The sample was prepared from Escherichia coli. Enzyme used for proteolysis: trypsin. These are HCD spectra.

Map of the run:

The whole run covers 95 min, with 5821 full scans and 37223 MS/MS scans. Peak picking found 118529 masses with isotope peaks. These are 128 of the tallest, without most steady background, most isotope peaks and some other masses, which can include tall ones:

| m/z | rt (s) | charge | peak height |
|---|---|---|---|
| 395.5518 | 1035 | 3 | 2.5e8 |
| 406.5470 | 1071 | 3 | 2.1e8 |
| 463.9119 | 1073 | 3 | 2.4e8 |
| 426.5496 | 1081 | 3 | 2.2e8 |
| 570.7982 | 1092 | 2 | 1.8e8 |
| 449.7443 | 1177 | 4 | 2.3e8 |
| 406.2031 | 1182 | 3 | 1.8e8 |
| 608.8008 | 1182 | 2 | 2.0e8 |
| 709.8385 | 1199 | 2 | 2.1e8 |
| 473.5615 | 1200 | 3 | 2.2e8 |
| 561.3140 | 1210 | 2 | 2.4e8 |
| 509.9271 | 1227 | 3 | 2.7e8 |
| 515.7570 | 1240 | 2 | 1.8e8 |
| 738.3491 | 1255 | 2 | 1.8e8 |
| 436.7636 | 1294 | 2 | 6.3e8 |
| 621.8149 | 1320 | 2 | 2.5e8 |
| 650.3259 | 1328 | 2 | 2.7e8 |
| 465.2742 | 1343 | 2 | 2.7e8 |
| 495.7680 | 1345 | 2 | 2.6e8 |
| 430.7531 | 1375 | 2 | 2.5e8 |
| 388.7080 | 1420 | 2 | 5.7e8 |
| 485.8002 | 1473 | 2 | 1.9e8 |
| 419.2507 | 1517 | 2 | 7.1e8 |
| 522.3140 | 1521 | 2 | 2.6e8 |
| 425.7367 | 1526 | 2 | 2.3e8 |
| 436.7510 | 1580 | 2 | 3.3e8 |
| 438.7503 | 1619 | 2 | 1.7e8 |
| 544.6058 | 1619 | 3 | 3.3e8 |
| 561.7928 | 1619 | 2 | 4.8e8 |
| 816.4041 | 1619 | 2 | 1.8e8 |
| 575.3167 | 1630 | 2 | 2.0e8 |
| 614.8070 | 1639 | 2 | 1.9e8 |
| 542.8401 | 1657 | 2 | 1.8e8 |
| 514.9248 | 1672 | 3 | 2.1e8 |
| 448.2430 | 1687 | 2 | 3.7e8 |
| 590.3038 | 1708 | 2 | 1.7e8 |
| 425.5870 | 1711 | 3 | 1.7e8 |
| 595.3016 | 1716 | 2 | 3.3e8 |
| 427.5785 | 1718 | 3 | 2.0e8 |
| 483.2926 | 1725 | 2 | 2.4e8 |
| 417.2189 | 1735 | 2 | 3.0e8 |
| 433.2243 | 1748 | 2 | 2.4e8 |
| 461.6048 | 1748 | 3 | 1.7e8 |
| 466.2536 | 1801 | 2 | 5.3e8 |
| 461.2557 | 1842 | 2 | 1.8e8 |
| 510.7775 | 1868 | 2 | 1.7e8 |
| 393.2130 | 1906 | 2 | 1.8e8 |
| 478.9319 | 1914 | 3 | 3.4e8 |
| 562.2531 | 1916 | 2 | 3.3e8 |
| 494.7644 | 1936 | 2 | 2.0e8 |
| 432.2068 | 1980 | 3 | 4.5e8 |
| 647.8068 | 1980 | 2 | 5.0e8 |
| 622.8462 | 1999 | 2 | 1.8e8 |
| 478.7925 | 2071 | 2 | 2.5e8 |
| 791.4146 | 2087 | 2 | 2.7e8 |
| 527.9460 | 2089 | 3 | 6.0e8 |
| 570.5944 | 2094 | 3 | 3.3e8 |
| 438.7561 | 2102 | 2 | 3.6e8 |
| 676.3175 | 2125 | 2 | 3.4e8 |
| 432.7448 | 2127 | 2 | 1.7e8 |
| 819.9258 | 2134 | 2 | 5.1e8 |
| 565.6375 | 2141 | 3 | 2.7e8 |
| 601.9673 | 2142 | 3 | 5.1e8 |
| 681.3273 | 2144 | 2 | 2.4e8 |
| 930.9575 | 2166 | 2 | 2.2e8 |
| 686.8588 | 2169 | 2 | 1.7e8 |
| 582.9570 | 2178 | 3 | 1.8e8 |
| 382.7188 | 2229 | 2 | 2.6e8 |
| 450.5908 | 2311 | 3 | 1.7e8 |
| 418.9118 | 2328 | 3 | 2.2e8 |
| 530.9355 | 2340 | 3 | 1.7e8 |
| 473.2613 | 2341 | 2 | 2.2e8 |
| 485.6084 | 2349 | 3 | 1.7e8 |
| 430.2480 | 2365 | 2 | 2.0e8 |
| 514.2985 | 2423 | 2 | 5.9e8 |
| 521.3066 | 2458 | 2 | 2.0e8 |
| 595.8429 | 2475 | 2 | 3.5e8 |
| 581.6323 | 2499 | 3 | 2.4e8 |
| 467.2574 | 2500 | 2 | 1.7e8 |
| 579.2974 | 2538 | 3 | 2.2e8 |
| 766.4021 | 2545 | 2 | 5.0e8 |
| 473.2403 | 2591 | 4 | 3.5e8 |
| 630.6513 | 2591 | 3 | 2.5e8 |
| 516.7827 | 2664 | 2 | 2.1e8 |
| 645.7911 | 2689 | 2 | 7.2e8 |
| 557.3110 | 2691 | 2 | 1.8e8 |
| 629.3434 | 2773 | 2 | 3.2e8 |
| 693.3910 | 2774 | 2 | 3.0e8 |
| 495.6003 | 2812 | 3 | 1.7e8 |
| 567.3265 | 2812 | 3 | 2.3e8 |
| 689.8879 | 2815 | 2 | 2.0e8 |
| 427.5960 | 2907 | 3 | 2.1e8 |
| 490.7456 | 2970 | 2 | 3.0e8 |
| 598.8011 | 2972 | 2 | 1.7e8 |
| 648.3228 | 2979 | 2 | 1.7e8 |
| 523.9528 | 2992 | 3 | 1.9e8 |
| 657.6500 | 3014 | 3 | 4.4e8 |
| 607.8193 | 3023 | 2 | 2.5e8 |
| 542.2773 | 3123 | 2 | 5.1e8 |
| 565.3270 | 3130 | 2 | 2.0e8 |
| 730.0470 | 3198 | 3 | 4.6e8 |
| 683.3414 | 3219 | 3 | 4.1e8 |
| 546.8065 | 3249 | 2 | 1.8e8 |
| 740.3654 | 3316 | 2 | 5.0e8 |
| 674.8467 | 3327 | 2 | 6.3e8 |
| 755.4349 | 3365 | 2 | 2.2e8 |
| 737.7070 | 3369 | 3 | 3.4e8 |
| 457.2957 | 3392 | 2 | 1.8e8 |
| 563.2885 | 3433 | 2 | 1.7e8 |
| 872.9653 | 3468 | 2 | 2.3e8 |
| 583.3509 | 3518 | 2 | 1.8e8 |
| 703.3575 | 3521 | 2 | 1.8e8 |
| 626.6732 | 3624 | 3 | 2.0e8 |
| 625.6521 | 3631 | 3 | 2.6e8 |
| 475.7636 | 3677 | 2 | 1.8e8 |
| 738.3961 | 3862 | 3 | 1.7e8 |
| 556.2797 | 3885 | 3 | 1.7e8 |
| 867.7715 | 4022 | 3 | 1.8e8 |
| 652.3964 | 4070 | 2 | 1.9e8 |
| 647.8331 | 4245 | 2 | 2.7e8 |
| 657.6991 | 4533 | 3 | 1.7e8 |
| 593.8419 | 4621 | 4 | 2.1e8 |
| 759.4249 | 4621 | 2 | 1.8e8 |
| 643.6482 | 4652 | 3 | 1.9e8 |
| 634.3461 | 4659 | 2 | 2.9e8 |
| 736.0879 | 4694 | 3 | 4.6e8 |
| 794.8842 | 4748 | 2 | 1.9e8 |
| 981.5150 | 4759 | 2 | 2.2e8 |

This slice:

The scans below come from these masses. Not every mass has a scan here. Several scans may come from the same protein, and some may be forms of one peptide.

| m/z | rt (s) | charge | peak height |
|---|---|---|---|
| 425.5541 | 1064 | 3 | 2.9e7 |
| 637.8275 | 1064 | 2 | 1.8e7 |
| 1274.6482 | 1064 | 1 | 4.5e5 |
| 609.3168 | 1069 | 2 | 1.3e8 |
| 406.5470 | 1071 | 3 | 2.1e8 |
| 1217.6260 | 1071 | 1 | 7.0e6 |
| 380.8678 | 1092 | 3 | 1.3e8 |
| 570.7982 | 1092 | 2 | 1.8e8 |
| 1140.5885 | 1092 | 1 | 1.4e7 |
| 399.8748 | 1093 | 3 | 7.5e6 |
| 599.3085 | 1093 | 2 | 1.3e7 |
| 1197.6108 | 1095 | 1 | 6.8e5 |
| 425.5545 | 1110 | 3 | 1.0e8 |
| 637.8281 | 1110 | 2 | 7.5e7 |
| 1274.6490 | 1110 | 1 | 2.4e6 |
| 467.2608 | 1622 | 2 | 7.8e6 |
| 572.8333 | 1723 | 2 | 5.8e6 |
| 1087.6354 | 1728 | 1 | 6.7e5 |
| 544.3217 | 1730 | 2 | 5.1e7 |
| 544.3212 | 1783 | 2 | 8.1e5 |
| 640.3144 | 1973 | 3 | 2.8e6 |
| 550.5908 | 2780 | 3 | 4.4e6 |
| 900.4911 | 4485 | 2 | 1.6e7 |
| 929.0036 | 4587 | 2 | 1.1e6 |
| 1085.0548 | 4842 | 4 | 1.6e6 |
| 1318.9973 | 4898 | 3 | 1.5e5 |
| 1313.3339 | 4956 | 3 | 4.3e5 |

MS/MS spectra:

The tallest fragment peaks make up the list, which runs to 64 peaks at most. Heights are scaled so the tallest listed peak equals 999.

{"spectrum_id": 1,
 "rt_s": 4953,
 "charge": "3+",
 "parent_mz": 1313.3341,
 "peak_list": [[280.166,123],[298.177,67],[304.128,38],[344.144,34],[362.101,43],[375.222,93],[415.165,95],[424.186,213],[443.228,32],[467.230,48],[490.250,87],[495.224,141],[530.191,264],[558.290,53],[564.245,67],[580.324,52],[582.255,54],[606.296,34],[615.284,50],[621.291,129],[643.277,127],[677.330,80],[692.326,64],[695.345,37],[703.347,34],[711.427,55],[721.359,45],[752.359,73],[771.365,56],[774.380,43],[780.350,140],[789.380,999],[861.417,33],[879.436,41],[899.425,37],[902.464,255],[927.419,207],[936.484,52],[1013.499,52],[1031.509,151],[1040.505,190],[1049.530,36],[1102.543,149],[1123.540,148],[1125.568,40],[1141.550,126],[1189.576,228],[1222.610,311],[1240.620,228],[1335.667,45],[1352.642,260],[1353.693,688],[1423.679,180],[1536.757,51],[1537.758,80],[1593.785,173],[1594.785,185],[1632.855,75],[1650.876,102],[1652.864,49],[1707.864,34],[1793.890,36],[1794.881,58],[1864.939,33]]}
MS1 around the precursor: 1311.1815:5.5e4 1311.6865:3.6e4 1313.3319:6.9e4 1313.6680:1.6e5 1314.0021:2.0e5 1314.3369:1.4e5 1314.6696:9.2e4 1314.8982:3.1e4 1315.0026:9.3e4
Proposed peptide: IDDAEVHFLTVIPSLPYYASLGLAYSAELPAMDDLK
Match probability: 99%
Interpreted peaks:
280.166,internal IPS-H2O
298.177,internal IPS
344.144,b3
362.101,internal MDD
375.222,y3
415.165,internal PAMD
424.186,internal PYY
443.228,y8-NH3 2+
490.250,y4
495.224,internal PYYA
530.191,internal PAMDD
558.290,internal PSLPY
582.255,internal PYYAS
621.291,y5
643.277,internal PAMDDL
692.326,y6
721.359,internal PSLPYY
752.359,a7
771.365,y7-H2O
780.350,b7
789.380,y7
899.425,a8
902.464,y8
927.419,b8
1013.499,y9-H2O
1031.509,y9
1040.505,b9
1102.543,y10
1123.540,b10-H2O
1141.550,b10
1189.576,y11
1222.610,b11-H2O
1240.620,b11
1352.642,y12
1353.693,b12
1423.679,y13
1536.757,y14
1537.758,y14 13C
1593.785,y15
1594.785,y15 13C
1632.855,b15-H2O
1650.876,b15
1793.890,y17
1794.881,y17 13C
1864.939,y18

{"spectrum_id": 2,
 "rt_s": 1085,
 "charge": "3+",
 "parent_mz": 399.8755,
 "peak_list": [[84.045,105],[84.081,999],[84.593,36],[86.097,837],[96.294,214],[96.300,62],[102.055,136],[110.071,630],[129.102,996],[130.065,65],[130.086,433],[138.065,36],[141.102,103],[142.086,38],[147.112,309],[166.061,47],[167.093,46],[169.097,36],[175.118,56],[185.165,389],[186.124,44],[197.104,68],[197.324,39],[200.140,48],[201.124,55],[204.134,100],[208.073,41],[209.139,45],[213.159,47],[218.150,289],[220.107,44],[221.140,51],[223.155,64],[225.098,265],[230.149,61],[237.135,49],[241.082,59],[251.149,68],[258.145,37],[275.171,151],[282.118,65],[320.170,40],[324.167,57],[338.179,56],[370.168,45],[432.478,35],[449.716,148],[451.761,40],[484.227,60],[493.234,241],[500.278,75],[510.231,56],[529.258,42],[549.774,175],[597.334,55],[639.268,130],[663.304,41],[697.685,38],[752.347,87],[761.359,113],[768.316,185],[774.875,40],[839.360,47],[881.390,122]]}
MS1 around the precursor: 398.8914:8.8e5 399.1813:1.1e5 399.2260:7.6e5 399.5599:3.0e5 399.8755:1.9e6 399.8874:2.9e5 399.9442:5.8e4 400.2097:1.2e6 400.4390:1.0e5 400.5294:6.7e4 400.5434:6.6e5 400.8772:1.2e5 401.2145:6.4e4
Proposed peptide: VISHVE(cam)EEAK
Match probability: 20%
Close rivals: VISHVEE(cam)EAK 20%; VISHVEEE(cam)AK 20%; VISH(cam)VEEEAK 15%; anything else 25%
Too few site-determining ions to place the modification firmly.
Interpreted peaks (first sequence):
84.045,E-H2O immonium
84.081,K-NH3 immonium
86.097,L/I immonium
102.055,E immonium
110.071,H immonium
129.102,y1-H2O
130.086,y1-NH3
147.112,y1
185.165,a2
197.104,internal SH-CO
200.140,y2-H2O
201.124,y2-NH3
209.139,internal HV-CO
213.159,b2
218.150,y2
225.098,internal SH
237.135,internal HV
320.170,internal ISH-H2O
324.167,internal SHV
338.179,internal ISH
449.716,y7 2+
484.227,y8-H2O 2+
493.234,y8 2+
510.231,internal SHVE(cam)
549.774,y9 2+
761.359,y6
881.390,y7-NH3

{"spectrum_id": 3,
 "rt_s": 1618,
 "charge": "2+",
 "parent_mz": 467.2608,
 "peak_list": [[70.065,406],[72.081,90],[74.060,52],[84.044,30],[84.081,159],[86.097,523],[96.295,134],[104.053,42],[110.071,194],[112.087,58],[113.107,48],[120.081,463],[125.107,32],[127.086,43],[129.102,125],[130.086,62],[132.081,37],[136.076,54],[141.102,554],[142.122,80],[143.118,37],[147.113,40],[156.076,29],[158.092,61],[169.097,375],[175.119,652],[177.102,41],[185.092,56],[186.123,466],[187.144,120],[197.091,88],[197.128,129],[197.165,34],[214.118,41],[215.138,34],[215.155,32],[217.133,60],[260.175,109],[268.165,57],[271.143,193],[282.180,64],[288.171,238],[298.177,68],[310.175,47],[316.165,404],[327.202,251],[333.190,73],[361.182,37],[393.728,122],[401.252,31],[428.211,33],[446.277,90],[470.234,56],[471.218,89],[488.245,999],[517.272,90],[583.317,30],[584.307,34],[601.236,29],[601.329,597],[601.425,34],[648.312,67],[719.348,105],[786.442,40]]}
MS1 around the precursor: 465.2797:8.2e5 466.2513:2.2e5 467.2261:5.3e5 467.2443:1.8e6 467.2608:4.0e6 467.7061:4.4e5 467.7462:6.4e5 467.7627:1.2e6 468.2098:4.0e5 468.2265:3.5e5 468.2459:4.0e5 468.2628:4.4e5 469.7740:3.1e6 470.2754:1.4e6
Proposed peptide: FK(cam)LPTDR
Match probability: 90%
Interpreted peaks:
70.065,P immonium
74.060,T immonium
86.097,L/I immonium
112.087,R-NH3 immonium
120.081,F immonium
158.092,y1-NH3
175.119,y1
316.165,b2-NH3
333.190,b2
393.728,y6 2+
446.277,b3
470.234,y4-H2O
471.218,y4-NH3
488.245,y4
583.317,y5-H2O
584.307,y5-NH3
601.329,y5
786.442,y6

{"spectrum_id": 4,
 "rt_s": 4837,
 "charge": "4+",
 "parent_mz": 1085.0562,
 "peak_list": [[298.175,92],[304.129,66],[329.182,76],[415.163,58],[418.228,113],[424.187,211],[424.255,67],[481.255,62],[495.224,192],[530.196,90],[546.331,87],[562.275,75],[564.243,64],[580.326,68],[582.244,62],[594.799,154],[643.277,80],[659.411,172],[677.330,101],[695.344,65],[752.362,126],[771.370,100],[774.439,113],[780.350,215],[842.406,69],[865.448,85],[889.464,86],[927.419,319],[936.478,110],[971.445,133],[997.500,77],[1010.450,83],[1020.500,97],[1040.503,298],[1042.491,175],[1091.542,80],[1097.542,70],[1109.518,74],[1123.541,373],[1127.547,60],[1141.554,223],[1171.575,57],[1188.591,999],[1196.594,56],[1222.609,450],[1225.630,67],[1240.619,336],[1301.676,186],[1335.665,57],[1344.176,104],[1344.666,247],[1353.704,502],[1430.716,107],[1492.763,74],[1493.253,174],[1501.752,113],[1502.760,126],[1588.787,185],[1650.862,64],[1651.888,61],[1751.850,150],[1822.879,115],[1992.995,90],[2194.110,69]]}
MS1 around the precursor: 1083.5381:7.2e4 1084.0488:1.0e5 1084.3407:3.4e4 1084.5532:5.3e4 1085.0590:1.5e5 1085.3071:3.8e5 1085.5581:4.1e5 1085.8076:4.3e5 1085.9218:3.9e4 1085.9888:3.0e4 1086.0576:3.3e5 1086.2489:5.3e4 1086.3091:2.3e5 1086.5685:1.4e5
Compared with scan 1, the neutral mass is about 399.22 Da heavier. The peaks in common include scan 1's b7, b8, b9, b10, b11, b12 and b15. Moved by the same mass: scan 1's y3 to 774.439 (y7 here), y4 to 889.464 (y8 here), y5 to 1020.500 (y9 here), y6 to 1091.542 (y10 here), y7 to 1188.591 (y11 here).
Proposed peptide: IDDAEVHFLTVIPSLPYYASLGLAYSAELPAMDDLKAEAK
Match probability: 99%
Interpreted peaks:
298.175,internal IPS
329.182,y3-H2O
415.163,internal PAMD
418.228,y4
424.187,internal PYY
495.224,internal PYYA
546.331,y5
562.275,b10-H2O 2+
594.799,y11 2+
643.277,internal PAMDDL
659.411,y6
695.344,internal PYYASL
752.362,a7
774.439,y7
780.350,b7
889.464,y8
927.419,b8
1020.500,y9
1040.503,b9
1091.542,y10
1123.541,b10-H2O
1141.554,b10
1171.575,y11-NH3
1188.591,y11
1222.609,b11-H2O
1240.619,b11
1301.676,y12
1335.665,y25-NH3 2+
1344.176,y25 2+
1344.666,y25 2+ 13C
1353.704,b12
1430.716,y13
1492.763,y28 2+
1493.253,y28 2+ 13C
1501.752,y14
1502.760,y14 13C
1588.787,y15
1650.862,b15
1751.850,y16
1822.879,y17
1992.995,y19

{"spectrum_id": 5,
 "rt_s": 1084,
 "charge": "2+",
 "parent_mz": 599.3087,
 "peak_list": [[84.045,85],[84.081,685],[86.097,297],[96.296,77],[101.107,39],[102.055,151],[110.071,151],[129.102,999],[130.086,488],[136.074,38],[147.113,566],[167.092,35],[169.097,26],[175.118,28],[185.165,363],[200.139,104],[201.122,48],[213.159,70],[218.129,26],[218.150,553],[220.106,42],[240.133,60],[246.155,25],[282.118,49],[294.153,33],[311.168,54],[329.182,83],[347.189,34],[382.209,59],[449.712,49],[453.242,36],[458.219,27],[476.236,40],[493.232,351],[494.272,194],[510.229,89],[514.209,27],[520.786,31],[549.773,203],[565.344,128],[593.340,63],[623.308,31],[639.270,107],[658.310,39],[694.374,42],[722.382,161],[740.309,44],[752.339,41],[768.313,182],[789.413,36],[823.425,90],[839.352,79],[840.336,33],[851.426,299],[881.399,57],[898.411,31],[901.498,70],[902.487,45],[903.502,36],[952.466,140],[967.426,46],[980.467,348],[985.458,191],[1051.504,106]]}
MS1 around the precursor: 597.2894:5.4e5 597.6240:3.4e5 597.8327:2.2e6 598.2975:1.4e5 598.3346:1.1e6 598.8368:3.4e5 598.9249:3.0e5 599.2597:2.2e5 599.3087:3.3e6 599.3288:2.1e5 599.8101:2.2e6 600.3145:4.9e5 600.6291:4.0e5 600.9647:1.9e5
Proposed peptide: VISH(cam)VEEEAK
Match probability: 90%
Interpreted peaks:
84.045,E-H2O immonium
84.081,K-NH3 immonium
86.097,L/I immonium
101.107,K immonium
102.055,E immonium
110.071,H immonium
129.102,y1-H2O
130.086,y1-NH3
147.113,y1
185.165,a2
200.139,y2-H2O
201.122,y2-NH3
213.159,b2
218.150,y2
282.118,internal SH(cam)
294.153,internal H(cam)V
329.182,y3-H2O
347.189,y3
449.712,y7 2+
458.219,y4-H2O
476.236,y4
493.232,y8 2+
494.272,b4
510.229,internal SH(cam)VE
549.773,y9 2+
565.344,a5
593.340,b5
722.382,b6
823.425,a7
851.426,b7
881.399,y7-NH3
952.466,a8
980.467,b8
985.458,y8
1051.504,b9

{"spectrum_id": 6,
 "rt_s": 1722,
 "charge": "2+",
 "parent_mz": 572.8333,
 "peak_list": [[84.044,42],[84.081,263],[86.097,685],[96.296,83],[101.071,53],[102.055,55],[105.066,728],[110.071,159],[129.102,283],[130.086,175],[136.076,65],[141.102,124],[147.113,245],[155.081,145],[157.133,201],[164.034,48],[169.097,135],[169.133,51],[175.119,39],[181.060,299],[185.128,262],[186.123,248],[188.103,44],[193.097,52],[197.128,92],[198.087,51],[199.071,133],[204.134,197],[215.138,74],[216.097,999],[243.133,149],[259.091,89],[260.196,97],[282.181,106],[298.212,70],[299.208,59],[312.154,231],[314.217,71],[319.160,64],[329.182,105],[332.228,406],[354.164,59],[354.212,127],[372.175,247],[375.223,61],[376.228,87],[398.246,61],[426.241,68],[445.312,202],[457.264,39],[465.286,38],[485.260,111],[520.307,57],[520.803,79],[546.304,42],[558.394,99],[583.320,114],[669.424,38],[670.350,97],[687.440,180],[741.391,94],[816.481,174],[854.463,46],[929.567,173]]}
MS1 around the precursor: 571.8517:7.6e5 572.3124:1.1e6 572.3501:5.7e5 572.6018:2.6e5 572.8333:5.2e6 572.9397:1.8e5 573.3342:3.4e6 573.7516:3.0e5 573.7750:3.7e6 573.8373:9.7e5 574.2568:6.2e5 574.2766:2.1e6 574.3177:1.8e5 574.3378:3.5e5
Proposed peptide: SQLEEIIK(cam)K
Match probability: 75%
Close rivals: anything else 25%
Interpreted peaks:
84.044,E-H2O immonium
84.081,K-NH3 immonium
86.097,L/I immonium
101.071,Q immonium
102.055,E immonium
129.102,y1-H2O
130.086,y1-NH3
147.113,y1
188.103,a2
198.087,b2-H2O
199.071,b2-NH3
215.138,internal LE-CO
216.097,b2
243.133,internal LE
259.091,internal EE
299.208,internal IK(cam)
312.154,b3-NH3
314.217,y2-H2O
329.182,b3
332.228,y2
354.164,internal LEE-H2O
372.175,internal LEE
445.312,y3
465.286,y7 2+
485.260,internal LEEI
520.307,y8-H2O 2+
520.803,y8-NH3 2+
558.394,y4
669.424,y5-H2O
687.440,y5
816.481,y6
929.567,y7

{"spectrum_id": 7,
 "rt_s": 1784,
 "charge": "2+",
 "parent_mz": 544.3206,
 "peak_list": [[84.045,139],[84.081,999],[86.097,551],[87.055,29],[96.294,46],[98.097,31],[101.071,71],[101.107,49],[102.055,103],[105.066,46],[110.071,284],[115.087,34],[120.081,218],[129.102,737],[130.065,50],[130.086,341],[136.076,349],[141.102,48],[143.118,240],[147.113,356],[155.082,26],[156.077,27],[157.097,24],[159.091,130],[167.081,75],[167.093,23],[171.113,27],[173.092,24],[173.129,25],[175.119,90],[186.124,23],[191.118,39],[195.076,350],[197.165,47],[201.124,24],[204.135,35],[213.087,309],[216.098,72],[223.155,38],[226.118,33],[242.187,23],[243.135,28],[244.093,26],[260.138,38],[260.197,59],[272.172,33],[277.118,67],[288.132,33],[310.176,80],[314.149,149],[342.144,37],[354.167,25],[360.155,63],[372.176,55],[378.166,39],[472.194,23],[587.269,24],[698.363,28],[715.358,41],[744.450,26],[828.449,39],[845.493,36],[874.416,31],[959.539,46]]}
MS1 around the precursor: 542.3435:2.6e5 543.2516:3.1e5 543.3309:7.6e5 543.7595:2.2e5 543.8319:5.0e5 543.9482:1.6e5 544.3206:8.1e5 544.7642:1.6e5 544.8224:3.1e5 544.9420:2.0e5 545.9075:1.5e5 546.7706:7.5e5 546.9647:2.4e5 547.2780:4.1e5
Proposed peptide: KSQLEEIIK
Match probability: 99%
Interpreted peaks:
84.045,E-H2O immonium
84.081,K-NH3 immonium
86.097,L/I immonium
101.071,Q immonium
101.107,a1
102.055,E immonium
129.102,y1-H2O
130.086,y1-NH3
147.113,y1
242.187,y2-H2O
260.197,y2
354.167,internal LEE-H2O
372.176,internal LEE
715.358,b6
744.450,y6
828.449,b7
959.539,y8

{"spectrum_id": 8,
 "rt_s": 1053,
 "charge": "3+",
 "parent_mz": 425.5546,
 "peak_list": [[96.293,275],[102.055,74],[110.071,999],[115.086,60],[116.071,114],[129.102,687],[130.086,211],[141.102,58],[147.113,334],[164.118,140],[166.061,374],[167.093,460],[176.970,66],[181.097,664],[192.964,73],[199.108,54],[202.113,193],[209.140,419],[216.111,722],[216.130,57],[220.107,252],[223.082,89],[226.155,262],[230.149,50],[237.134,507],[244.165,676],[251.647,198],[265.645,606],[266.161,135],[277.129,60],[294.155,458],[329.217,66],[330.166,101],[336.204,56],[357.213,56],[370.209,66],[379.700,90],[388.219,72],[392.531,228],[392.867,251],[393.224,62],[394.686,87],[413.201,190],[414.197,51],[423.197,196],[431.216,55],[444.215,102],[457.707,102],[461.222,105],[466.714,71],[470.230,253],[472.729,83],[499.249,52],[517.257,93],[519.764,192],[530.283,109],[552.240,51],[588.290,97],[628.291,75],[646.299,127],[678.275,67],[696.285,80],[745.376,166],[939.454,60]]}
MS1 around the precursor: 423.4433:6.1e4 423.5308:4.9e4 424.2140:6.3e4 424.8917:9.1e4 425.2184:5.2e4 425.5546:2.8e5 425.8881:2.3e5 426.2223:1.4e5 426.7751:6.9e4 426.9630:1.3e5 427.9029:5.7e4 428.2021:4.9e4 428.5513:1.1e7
Proposed peptide: VHVH(cam)VEEGSPK
Match probability: 90%
Interpreted peaks:
102.055,E immonium
110.071,H immonium
129.102,y1-H2O
130.086,y1-NH3
147.113,y1
209.140,a2
226.155,y2-H2O
237.134,b2
244.165,y2
265.645,b4 2+
266.161,internal VH(cam)-CO
294.155,internal VH(cam)
336.204,b3
370.209,y4-H2O
379.700,b6 2+
388.219,y4
392.531,y10 3+
392.867,y10 3+ 13C
393.224,internal VH(cam)V
423.197,internal H(cam)VE
431.216,internal HVH(cam)
444.215,b7 2+
461.222,y8-H2O 2+
470.230,y8 2+
472.729,b8 2+
499.249,y5-H2O
517.257,y5
519.764,y9 2+
530.283,b4
552.240,internal H(cam)VEE
588.290,y10 2+
628.291,y6-H2O
646.299,y6
745.376,y7
939.454,y8

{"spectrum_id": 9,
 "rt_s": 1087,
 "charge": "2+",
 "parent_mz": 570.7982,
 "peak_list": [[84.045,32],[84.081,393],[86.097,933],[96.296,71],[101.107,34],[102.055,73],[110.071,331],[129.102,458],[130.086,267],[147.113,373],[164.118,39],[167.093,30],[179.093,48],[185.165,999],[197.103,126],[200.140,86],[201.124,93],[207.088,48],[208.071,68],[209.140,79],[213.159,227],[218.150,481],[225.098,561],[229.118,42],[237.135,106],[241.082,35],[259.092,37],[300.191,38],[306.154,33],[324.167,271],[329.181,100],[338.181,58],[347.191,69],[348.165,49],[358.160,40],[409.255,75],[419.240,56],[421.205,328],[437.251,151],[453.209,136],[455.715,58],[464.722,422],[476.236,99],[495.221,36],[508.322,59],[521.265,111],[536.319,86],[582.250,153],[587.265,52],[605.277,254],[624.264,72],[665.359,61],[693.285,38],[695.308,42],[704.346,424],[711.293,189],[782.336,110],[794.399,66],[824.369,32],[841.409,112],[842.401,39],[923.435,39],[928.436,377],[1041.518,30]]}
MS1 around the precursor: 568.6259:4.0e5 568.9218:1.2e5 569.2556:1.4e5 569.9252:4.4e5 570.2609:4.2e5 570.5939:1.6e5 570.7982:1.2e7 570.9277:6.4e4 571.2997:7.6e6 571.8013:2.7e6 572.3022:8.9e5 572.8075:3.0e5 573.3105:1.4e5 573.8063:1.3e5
Relative to scan 5, the neutral mass is about 57.02 Da lighter. Shared peaks include that scan's b2, y1, y2, y3 and y4. Moved by the same mass: scan 5's b4 to 437.251, b5 to 536.319, b6 to 665.359, b7 to 794.399, b8 to 923.435.
Proposed peptide: VISHVEEEAK
Match probability: 99%
Interpreted peaks:
84.045,E-H2O immonium
84.081,K-NH3 immonium
86.097,L/I immonium
101.107,K immonium
102.055,E immonium
110.071,H immonium
129.102,y1-H2O
130.086,y1-NH3
147.113,y1
185.165,a2
197.103,internal SH-CO
200.140,y2-H2O
201.124,y2-NH3
207.088,internal SH-H2O
209.140,internal HV-CO
213.159,b2
218.150,y2
225.098,internal SH
229.118,internal VE
237.135,internal HV
241.082,internal EE-H2O
259.092,internal EE
300.191,b3
306.154,internal SHV-H2O
324.167,internal SHV
329.181,y3-H2O
338.181,internal ISH
347.191,y3
358.160,internal VEE
409.255,a4
419.240,b4-H2O
421.205,y7 2+
437.251,b4
453.209,internal SHVE
455.715,y8-H2O 2+
464.722,y8 2+
476.236,y4
495.221,internal HVEE
508.322,a5
521.265,y9 2+
536.319,b5
587.265,y5-H2O
605.277,y5
665.359,b6
704.346,y6
794.399,b7
824.369,y7-NH3
841.409,y7
923.435,b8
928.436,y8
1041.518,y9

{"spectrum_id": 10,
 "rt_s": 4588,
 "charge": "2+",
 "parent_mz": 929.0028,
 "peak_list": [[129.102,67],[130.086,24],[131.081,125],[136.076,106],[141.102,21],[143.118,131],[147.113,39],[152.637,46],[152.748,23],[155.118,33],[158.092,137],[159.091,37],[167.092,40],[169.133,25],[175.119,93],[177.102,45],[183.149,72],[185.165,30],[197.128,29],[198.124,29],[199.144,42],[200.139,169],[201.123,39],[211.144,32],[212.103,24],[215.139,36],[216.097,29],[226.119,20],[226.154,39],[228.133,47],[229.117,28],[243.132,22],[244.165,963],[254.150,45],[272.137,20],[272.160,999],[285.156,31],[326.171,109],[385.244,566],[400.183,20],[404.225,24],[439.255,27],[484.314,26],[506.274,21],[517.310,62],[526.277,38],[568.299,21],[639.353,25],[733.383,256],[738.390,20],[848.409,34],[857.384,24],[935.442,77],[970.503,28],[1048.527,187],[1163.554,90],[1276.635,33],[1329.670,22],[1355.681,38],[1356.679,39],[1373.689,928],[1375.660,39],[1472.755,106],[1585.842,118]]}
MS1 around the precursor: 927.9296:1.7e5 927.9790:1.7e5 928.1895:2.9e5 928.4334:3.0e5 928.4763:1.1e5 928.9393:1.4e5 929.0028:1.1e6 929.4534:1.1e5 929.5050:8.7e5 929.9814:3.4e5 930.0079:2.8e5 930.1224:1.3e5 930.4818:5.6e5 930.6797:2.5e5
Proposed peptide: (cam)-TILVPIDISDSELTQR
Match probability: 70%
Close rivals: anything else 30%
Interpreted peaks:
131.081,a1
158.092,y1-NH3
169.133,internal VP-CO
175.119,y1
183.149,internal PI-CO
197.128,internal VP
201.123,internal IS
211.144,internal PI
215.139,internal LT
229.117,internal ID
243.132,internal EL
244.165,a2
254.150,b2-H2O
272.160,b2
326.171,internal PID
385.244,b3
404.225,y3
439.255,internal PIDI
484.314,b4
517.310,y4
733.383,y6
848.409,y7
935.442,y8
1048.527,y9
1163.554,y10
1276.635,y11
1355.681,y12-H2O
1356.679,y12-H2O 13C
1373.689,y12
1472.755,y13
1585.842,y14

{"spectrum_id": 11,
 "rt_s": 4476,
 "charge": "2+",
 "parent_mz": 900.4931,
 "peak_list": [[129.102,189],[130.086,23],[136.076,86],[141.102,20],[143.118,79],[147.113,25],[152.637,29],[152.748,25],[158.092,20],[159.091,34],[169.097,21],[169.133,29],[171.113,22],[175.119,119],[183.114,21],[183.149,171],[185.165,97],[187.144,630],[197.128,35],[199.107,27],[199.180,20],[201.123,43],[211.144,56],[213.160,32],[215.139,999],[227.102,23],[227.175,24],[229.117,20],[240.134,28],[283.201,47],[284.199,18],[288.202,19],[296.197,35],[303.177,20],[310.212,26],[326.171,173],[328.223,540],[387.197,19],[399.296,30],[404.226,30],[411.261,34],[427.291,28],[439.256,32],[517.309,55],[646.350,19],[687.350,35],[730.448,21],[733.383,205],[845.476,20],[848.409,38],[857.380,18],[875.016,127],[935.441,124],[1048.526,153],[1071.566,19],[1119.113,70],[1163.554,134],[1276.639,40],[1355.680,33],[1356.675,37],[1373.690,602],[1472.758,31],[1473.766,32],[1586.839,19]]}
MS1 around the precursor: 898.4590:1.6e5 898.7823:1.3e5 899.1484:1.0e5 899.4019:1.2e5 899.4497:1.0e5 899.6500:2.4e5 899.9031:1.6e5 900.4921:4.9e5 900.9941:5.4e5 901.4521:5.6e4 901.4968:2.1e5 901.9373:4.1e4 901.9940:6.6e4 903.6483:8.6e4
Proposed peptide: TILVPIDISDSELTQR
Match probability: 99%
Interpreted peaks:
158.092,y1-NH3
175.119,y1
183.114,internal IS-H2O
183.149,internal PI-CO
185.165,internal LV-CO
187.144,a2
197.128,b2-H2O
199.180,internal IL-CO
201.123,internal IS
211.144,internal PI
213.160,internal LV
215.139,b2
227.175,internal IL
229.117,internal ID
303.177,y2
310.212,b3-H2O
326.171,internal PID
328.223,b3
387.197,y3-NH3
399.296,a4
404.226,y3
427.291,b4
439.256,internal PIDI
517.309,y4
646.350,y5
687.350,y12 2+
733.383,y6
848.409,y7
935.441,y8
1048.526,y9
1163.554,y10
1276.639,y11
1355.680,y12-H2O
1356.675,y12-NH3
1373.690,y12
1472.758,y13
1473.766,y13 13C

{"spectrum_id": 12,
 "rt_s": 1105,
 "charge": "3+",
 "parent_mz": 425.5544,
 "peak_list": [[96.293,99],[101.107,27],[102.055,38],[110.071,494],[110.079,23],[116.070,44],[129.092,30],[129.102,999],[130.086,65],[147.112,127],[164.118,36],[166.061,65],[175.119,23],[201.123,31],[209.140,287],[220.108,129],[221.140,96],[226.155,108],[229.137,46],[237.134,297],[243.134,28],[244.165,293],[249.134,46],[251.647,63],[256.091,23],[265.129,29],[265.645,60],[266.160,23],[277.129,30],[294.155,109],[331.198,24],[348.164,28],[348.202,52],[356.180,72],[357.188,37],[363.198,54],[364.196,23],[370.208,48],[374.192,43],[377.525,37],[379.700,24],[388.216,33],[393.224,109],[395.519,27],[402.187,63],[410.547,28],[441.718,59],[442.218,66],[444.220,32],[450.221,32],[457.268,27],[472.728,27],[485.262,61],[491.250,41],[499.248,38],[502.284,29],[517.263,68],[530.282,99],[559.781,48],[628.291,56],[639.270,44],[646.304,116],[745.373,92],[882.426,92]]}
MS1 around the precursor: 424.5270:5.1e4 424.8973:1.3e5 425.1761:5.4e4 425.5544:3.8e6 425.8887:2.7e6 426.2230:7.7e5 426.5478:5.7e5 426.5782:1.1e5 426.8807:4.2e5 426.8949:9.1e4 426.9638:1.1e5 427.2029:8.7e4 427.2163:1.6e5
The same precursor as scan 8. A modification may sit on another residue here, which would move the fragments between the two sites. The peaks in common include scan 8's b7 2+, b8 2+, y1, y2, y4, y5, y6 and y7.
Proposed peptide: (cam)-VHVHVEEGSPK
Match probability: 85%
Close rivals: anything else 15%
Interpreted peaks:
101.107,K immonium
102.055,E immonium
110.071,H immonium
129.102,a1
130.086,y1-NH3
147.112,y1
209.140,internal HV-CO
226.155,y2-H2O
237.134,internal HV
244.165,y2
265.645,b4 2+
266.160,a2
294.155,b2
331.198,y3
370.208,y4-H2O
374.192,internal HVH
379.700,b6 2+
388.216,y4
393.224,b3
441.718,y8 2+
442.218,y8 2+ 13C
444.220,b7 2+
472.728,b8 2+
491.250,y9 2+
499.248,y5-H2O
502.284,a4
517.263,y5
530.282,b4
559.781,y10 2+
628.291,y6-H2O
646.304,y6
745.373,y7
882.426,y8

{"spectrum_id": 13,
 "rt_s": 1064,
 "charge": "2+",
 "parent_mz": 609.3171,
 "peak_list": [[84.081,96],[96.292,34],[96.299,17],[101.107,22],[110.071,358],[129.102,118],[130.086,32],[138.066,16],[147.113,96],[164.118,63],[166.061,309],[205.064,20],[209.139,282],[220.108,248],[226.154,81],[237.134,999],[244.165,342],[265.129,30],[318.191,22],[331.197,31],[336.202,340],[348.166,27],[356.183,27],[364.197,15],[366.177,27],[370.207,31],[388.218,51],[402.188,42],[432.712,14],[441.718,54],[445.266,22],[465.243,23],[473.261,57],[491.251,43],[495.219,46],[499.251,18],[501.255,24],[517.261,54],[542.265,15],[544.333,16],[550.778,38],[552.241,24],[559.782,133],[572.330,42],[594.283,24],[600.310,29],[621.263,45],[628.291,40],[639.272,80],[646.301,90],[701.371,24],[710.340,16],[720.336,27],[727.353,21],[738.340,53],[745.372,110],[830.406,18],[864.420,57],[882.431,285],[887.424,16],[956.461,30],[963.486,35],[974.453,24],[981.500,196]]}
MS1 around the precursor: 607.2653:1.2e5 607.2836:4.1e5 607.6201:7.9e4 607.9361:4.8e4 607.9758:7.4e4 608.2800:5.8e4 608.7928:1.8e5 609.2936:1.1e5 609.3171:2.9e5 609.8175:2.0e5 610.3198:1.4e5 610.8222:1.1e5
Relative to scan 12, the neutral mass is about 57.02 Da lighter. Shared peaks include that scan's y4, y5, y6, y7, y8, y8 2+, y9 2+ and y10 2+. Shifted by that mass: scan 12's b2 to 237.134, b3 to 336.202, b4 to 473.261.
Proposed peptide: VHVHVEEGSPK
Match probability: 99%
Interpreted peaks:
84.081,K-NH3 immonium
101.107,K immonium
110.071,H immonium
129.102,y1-H2O
130.086,y1-NH3
147.113,y1
209.139,a2
226.154,y2-H2O
237.134,b2
244.165,y2
318.191,b3-H2O
331.197,y3
336.202,b3
348.166,internal HVE-H2O
366.177,internal HVE
370.207,y4-H2O
388.218,y4
432.712,y8-H2O 2+
441.718,y8 2+
445.266,a4
465.243,internal VHVE
473.261,b4
491.251,y9 2+
495.219,internal HVEE
499.251,y5-H2O
517.261,y5
544.333,a5
550.778,y10-H2O 2+
559.782,y10 2+
572.330,b5
600.310,prec-H2O 2+
628.291,y6-H2O
646.301,y6
701.371,b6
745.372,y7
830.406,b7
864.420,y8-H2O
882.431,y8
956.461,b9-H2O
963.486,y9-H2O
981.500,y9

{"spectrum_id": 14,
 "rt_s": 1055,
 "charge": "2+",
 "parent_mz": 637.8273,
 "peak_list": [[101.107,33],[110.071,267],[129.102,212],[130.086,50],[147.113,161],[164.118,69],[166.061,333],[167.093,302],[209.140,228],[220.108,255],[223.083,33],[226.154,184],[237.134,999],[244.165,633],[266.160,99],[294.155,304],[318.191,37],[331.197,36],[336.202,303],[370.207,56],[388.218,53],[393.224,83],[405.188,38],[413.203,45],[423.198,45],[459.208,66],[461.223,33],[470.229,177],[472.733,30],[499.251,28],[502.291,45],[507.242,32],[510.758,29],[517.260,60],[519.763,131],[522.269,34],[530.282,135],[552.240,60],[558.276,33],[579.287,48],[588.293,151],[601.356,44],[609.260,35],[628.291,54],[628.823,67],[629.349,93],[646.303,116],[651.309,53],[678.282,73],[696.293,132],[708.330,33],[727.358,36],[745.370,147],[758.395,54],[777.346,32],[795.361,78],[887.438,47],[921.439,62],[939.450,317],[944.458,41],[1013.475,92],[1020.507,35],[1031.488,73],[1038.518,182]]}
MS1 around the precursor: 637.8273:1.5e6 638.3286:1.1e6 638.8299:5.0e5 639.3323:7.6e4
The same neutral mass as scan 12, at another charge. A modification may sit on another residue here, which would move the fragments between the two sites. Shared peaks include that scan's b8 2+, y1, y2, y3, y4, y5, y6 and y7.
Proposed peptide: VHVH(cam)VEEGSPK
Match probability: 90%
Interpreted peaks:
101.107,K immonium
110.071,H immonium
129.102,y1-H2O
130.086,y1-NH3
147.113,y1
209.140,a2
226.154,y2-H2O
237.134,b2
244.165,y2
266.160,internal VH(cam)-CO
294.155,internal VH(cam)
318.191,b3-H2O
331.197,y3
336.202,b3
370.207,y4-H2O
388.218,y4
393.224,internal VH(cam)V
405.188,internal H(cam)VE-H2O
423.198,internal H(cam)VE
461.223,y8-H2O 2+
470.229,y8 2+
472.733,b8 2+
499.251,y5-H2O
502.291,a4
507.242,b9-H2O 2+
510.758,y9-H2O 2+
517.260,y5
519.763,y9 2+
522.269,internal VH(cam)VE
530.282,b4
552.240,internal H(cam)VEE
579.287,y10-H2O 2+
588.293,y10 2+
601.356,a5
628.291,y6-H2O
628.823,prec-H2O 2+
629.349,b5
646.303,y6
727.358,y7-H2O
745.370,y7
758.395,b6
887.438,b7
921.439,y8-H2O
939.450,y8
944.458,b8
1013.475,b9-H2O
1020.507,y9-H2O
1031.488,b9
1038.518,y9

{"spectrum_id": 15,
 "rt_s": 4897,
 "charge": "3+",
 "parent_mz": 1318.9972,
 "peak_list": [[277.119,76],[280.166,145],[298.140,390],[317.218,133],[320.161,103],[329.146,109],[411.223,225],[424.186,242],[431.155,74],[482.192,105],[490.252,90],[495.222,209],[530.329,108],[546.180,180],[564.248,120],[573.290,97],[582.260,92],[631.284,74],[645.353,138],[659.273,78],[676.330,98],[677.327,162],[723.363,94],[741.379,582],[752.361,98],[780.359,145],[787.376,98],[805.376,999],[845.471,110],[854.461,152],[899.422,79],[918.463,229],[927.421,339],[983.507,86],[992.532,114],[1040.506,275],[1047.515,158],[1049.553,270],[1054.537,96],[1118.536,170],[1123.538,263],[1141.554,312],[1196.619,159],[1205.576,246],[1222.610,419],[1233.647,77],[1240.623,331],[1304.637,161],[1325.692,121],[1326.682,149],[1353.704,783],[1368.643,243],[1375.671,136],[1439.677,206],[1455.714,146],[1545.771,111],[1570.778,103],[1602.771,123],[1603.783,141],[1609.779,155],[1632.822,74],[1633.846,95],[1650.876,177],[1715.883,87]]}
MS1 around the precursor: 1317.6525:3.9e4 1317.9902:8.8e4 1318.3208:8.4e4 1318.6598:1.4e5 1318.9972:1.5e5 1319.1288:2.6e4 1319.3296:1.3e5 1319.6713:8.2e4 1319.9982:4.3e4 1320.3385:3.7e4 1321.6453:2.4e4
Proposed peptide: IDDAEVHFLTVIPSLPYYASLGLAYSAELPAM(ox)DDLK as its M+1 isotope
Match probability: 90%
Interpreted peaks:
411.223,internal AELP
424.186,internal PYY
490.252,y4
495.222,internal PYYA
573.290,y5-CH4SO
582.260,internal PYYAS
659.273,internal PAM(ox)DDL
741.379,y7-CH4SO
752.361,a7
780.359,b7
787.376,y7-H2O
805.376,y7
854.461,y8-CH4SO
899.422,a8
918.463,y8
927.421,b8
983.507,y9-CH4SO
1040.506,b9
1047.515,y9
1054.537,y10-CH4SO
1118.536,y10
1123.538,b10-H2O
1141.554,b10
1205.576,y11
1222.610,b11-H2O
1240.623,b11
1304.637,y12-CH4SO
1353.704,b12
1368.643,y12
1375.671,y13-CH4SO
1439.677,y13
1609.779,y15
1650.876,b15

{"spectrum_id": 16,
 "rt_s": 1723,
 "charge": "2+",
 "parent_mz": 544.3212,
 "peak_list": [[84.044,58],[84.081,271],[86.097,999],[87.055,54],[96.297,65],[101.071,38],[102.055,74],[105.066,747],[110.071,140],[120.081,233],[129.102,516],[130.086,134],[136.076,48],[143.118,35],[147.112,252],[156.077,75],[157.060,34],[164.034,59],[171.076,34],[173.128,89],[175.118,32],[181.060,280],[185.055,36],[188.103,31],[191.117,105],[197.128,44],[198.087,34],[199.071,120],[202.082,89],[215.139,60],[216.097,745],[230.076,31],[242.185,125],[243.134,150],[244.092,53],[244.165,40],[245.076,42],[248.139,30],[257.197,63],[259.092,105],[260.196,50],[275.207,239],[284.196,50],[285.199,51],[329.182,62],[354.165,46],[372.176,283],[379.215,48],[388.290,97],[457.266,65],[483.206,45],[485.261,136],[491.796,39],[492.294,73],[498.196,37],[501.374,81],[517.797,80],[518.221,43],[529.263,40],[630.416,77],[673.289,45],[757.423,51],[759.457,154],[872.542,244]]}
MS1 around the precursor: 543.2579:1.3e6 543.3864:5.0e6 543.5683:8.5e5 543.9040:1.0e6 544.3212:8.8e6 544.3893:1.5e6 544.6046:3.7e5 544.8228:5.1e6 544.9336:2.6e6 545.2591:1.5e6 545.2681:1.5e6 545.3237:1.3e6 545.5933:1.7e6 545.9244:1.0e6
Proposed peptide: SQLEEIIKK
Match probability: 99%
Interpreted peaks:
84.044,E-H2O immonium
84.081,K-NH3 immonium
86.097,L/I immonium
101.071,Q immonium
102.055,E immonium
129.102,y1-H2O
130.086,y1-NH3
147.112,y1
188.103,a2
198.087,b2-H2O
199.071,b2-NH3
215.139,internal LE-CO
216.097,b2
242.185,internal IK
243.134,internal LE
257.197,y2-H2O
259.092,internal EE
275.207,y2
329.182,b3
354.165,internal LEE-H2O
372.176,internal LEE
388.290,y3
485.261,internal LEEI
491.796,y8-H2O 2+
492.294,y8-NH3 2+
501.374,y4
630.416,y5
759.457,y6
872.542,y7

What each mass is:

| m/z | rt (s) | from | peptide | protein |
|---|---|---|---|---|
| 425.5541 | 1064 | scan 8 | VHVH(cam)VEEGSPK | uspF |
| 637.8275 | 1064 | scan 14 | VHVH(cam)VEEGSPK | uspF |
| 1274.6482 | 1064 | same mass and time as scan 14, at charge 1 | VHVH(cam)VEEGSPK | uspF |
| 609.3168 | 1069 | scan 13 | VHVHVEEGSPK | uspF |
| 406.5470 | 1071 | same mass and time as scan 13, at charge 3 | VHVHVEEGSPK | uspF |
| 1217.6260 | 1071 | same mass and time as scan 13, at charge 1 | VHVHVEEGSPK | uspF |
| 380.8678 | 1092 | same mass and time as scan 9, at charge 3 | VISHVEEEAK | uspF |
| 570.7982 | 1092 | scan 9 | VISHVEEEAK | uspF |
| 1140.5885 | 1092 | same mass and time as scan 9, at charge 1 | VISHVEEEAK | uspF |
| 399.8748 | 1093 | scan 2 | VISHVE(cam)EEAK (only a guess) | uspF, if the peptide is right |
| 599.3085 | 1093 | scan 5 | VISH(cam)VEEEAK | uspF |
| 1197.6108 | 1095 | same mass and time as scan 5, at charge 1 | VISH(cam)VEEEAK | uspF |
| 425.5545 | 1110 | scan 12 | (cam)-VHVHVEEGSPK | uspF |
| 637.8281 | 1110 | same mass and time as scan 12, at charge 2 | (cam)-VHVHVEEGSPK | uspF |
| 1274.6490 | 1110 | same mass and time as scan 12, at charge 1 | (cam)-VHVHVEEGSPK | uspF |
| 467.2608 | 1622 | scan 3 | FK(cam)LPTDR | uspF |
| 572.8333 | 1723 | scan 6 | SQLEEIIK(cam)K (uncertain) | uspF, if the peptide is right |
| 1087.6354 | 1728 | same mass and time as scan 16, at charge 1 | SQLEEIIKK | uspF |
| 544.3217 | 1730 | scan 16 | SQLEEIIKK | uspF |
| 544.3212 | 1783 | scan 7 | KSQLEEIIK | uspF |
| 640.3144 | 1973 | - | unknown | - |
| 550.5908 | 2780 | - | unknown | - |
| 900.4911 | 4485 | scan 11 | TILVPIDISDSELTQR | uspF |
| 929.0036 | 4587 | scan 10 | (cam)-TILVPIDISDSELTQR (uncertain) | uspF, if the peptide is right |
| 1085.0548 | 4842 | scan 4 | IDDAEVHFLTVIPSLPYYASLGLAYSAELPAMDDLKAEAK | uspF |
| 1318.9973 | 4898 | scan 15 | IDDAEVHFLTVIPSLPYYASLGLAYSAELPAM(ox)DDLK as its M+1 isotope | uspF |
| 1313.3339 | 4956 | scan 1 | IDDAEVHFLTVIPSLPYYASLGLAYSAELPAMDDLK | uspF |

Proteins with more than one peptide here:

- Scans 1, 3, 4, 5, 7, 8, 9, 11, 12, 13, 14, 15 and 16: 8 peptides of Universal stress protein F (uspF, P37903). These scans cover residues 4-96 of its 144 residues. Scans 2, 6 and 10 may belong here too.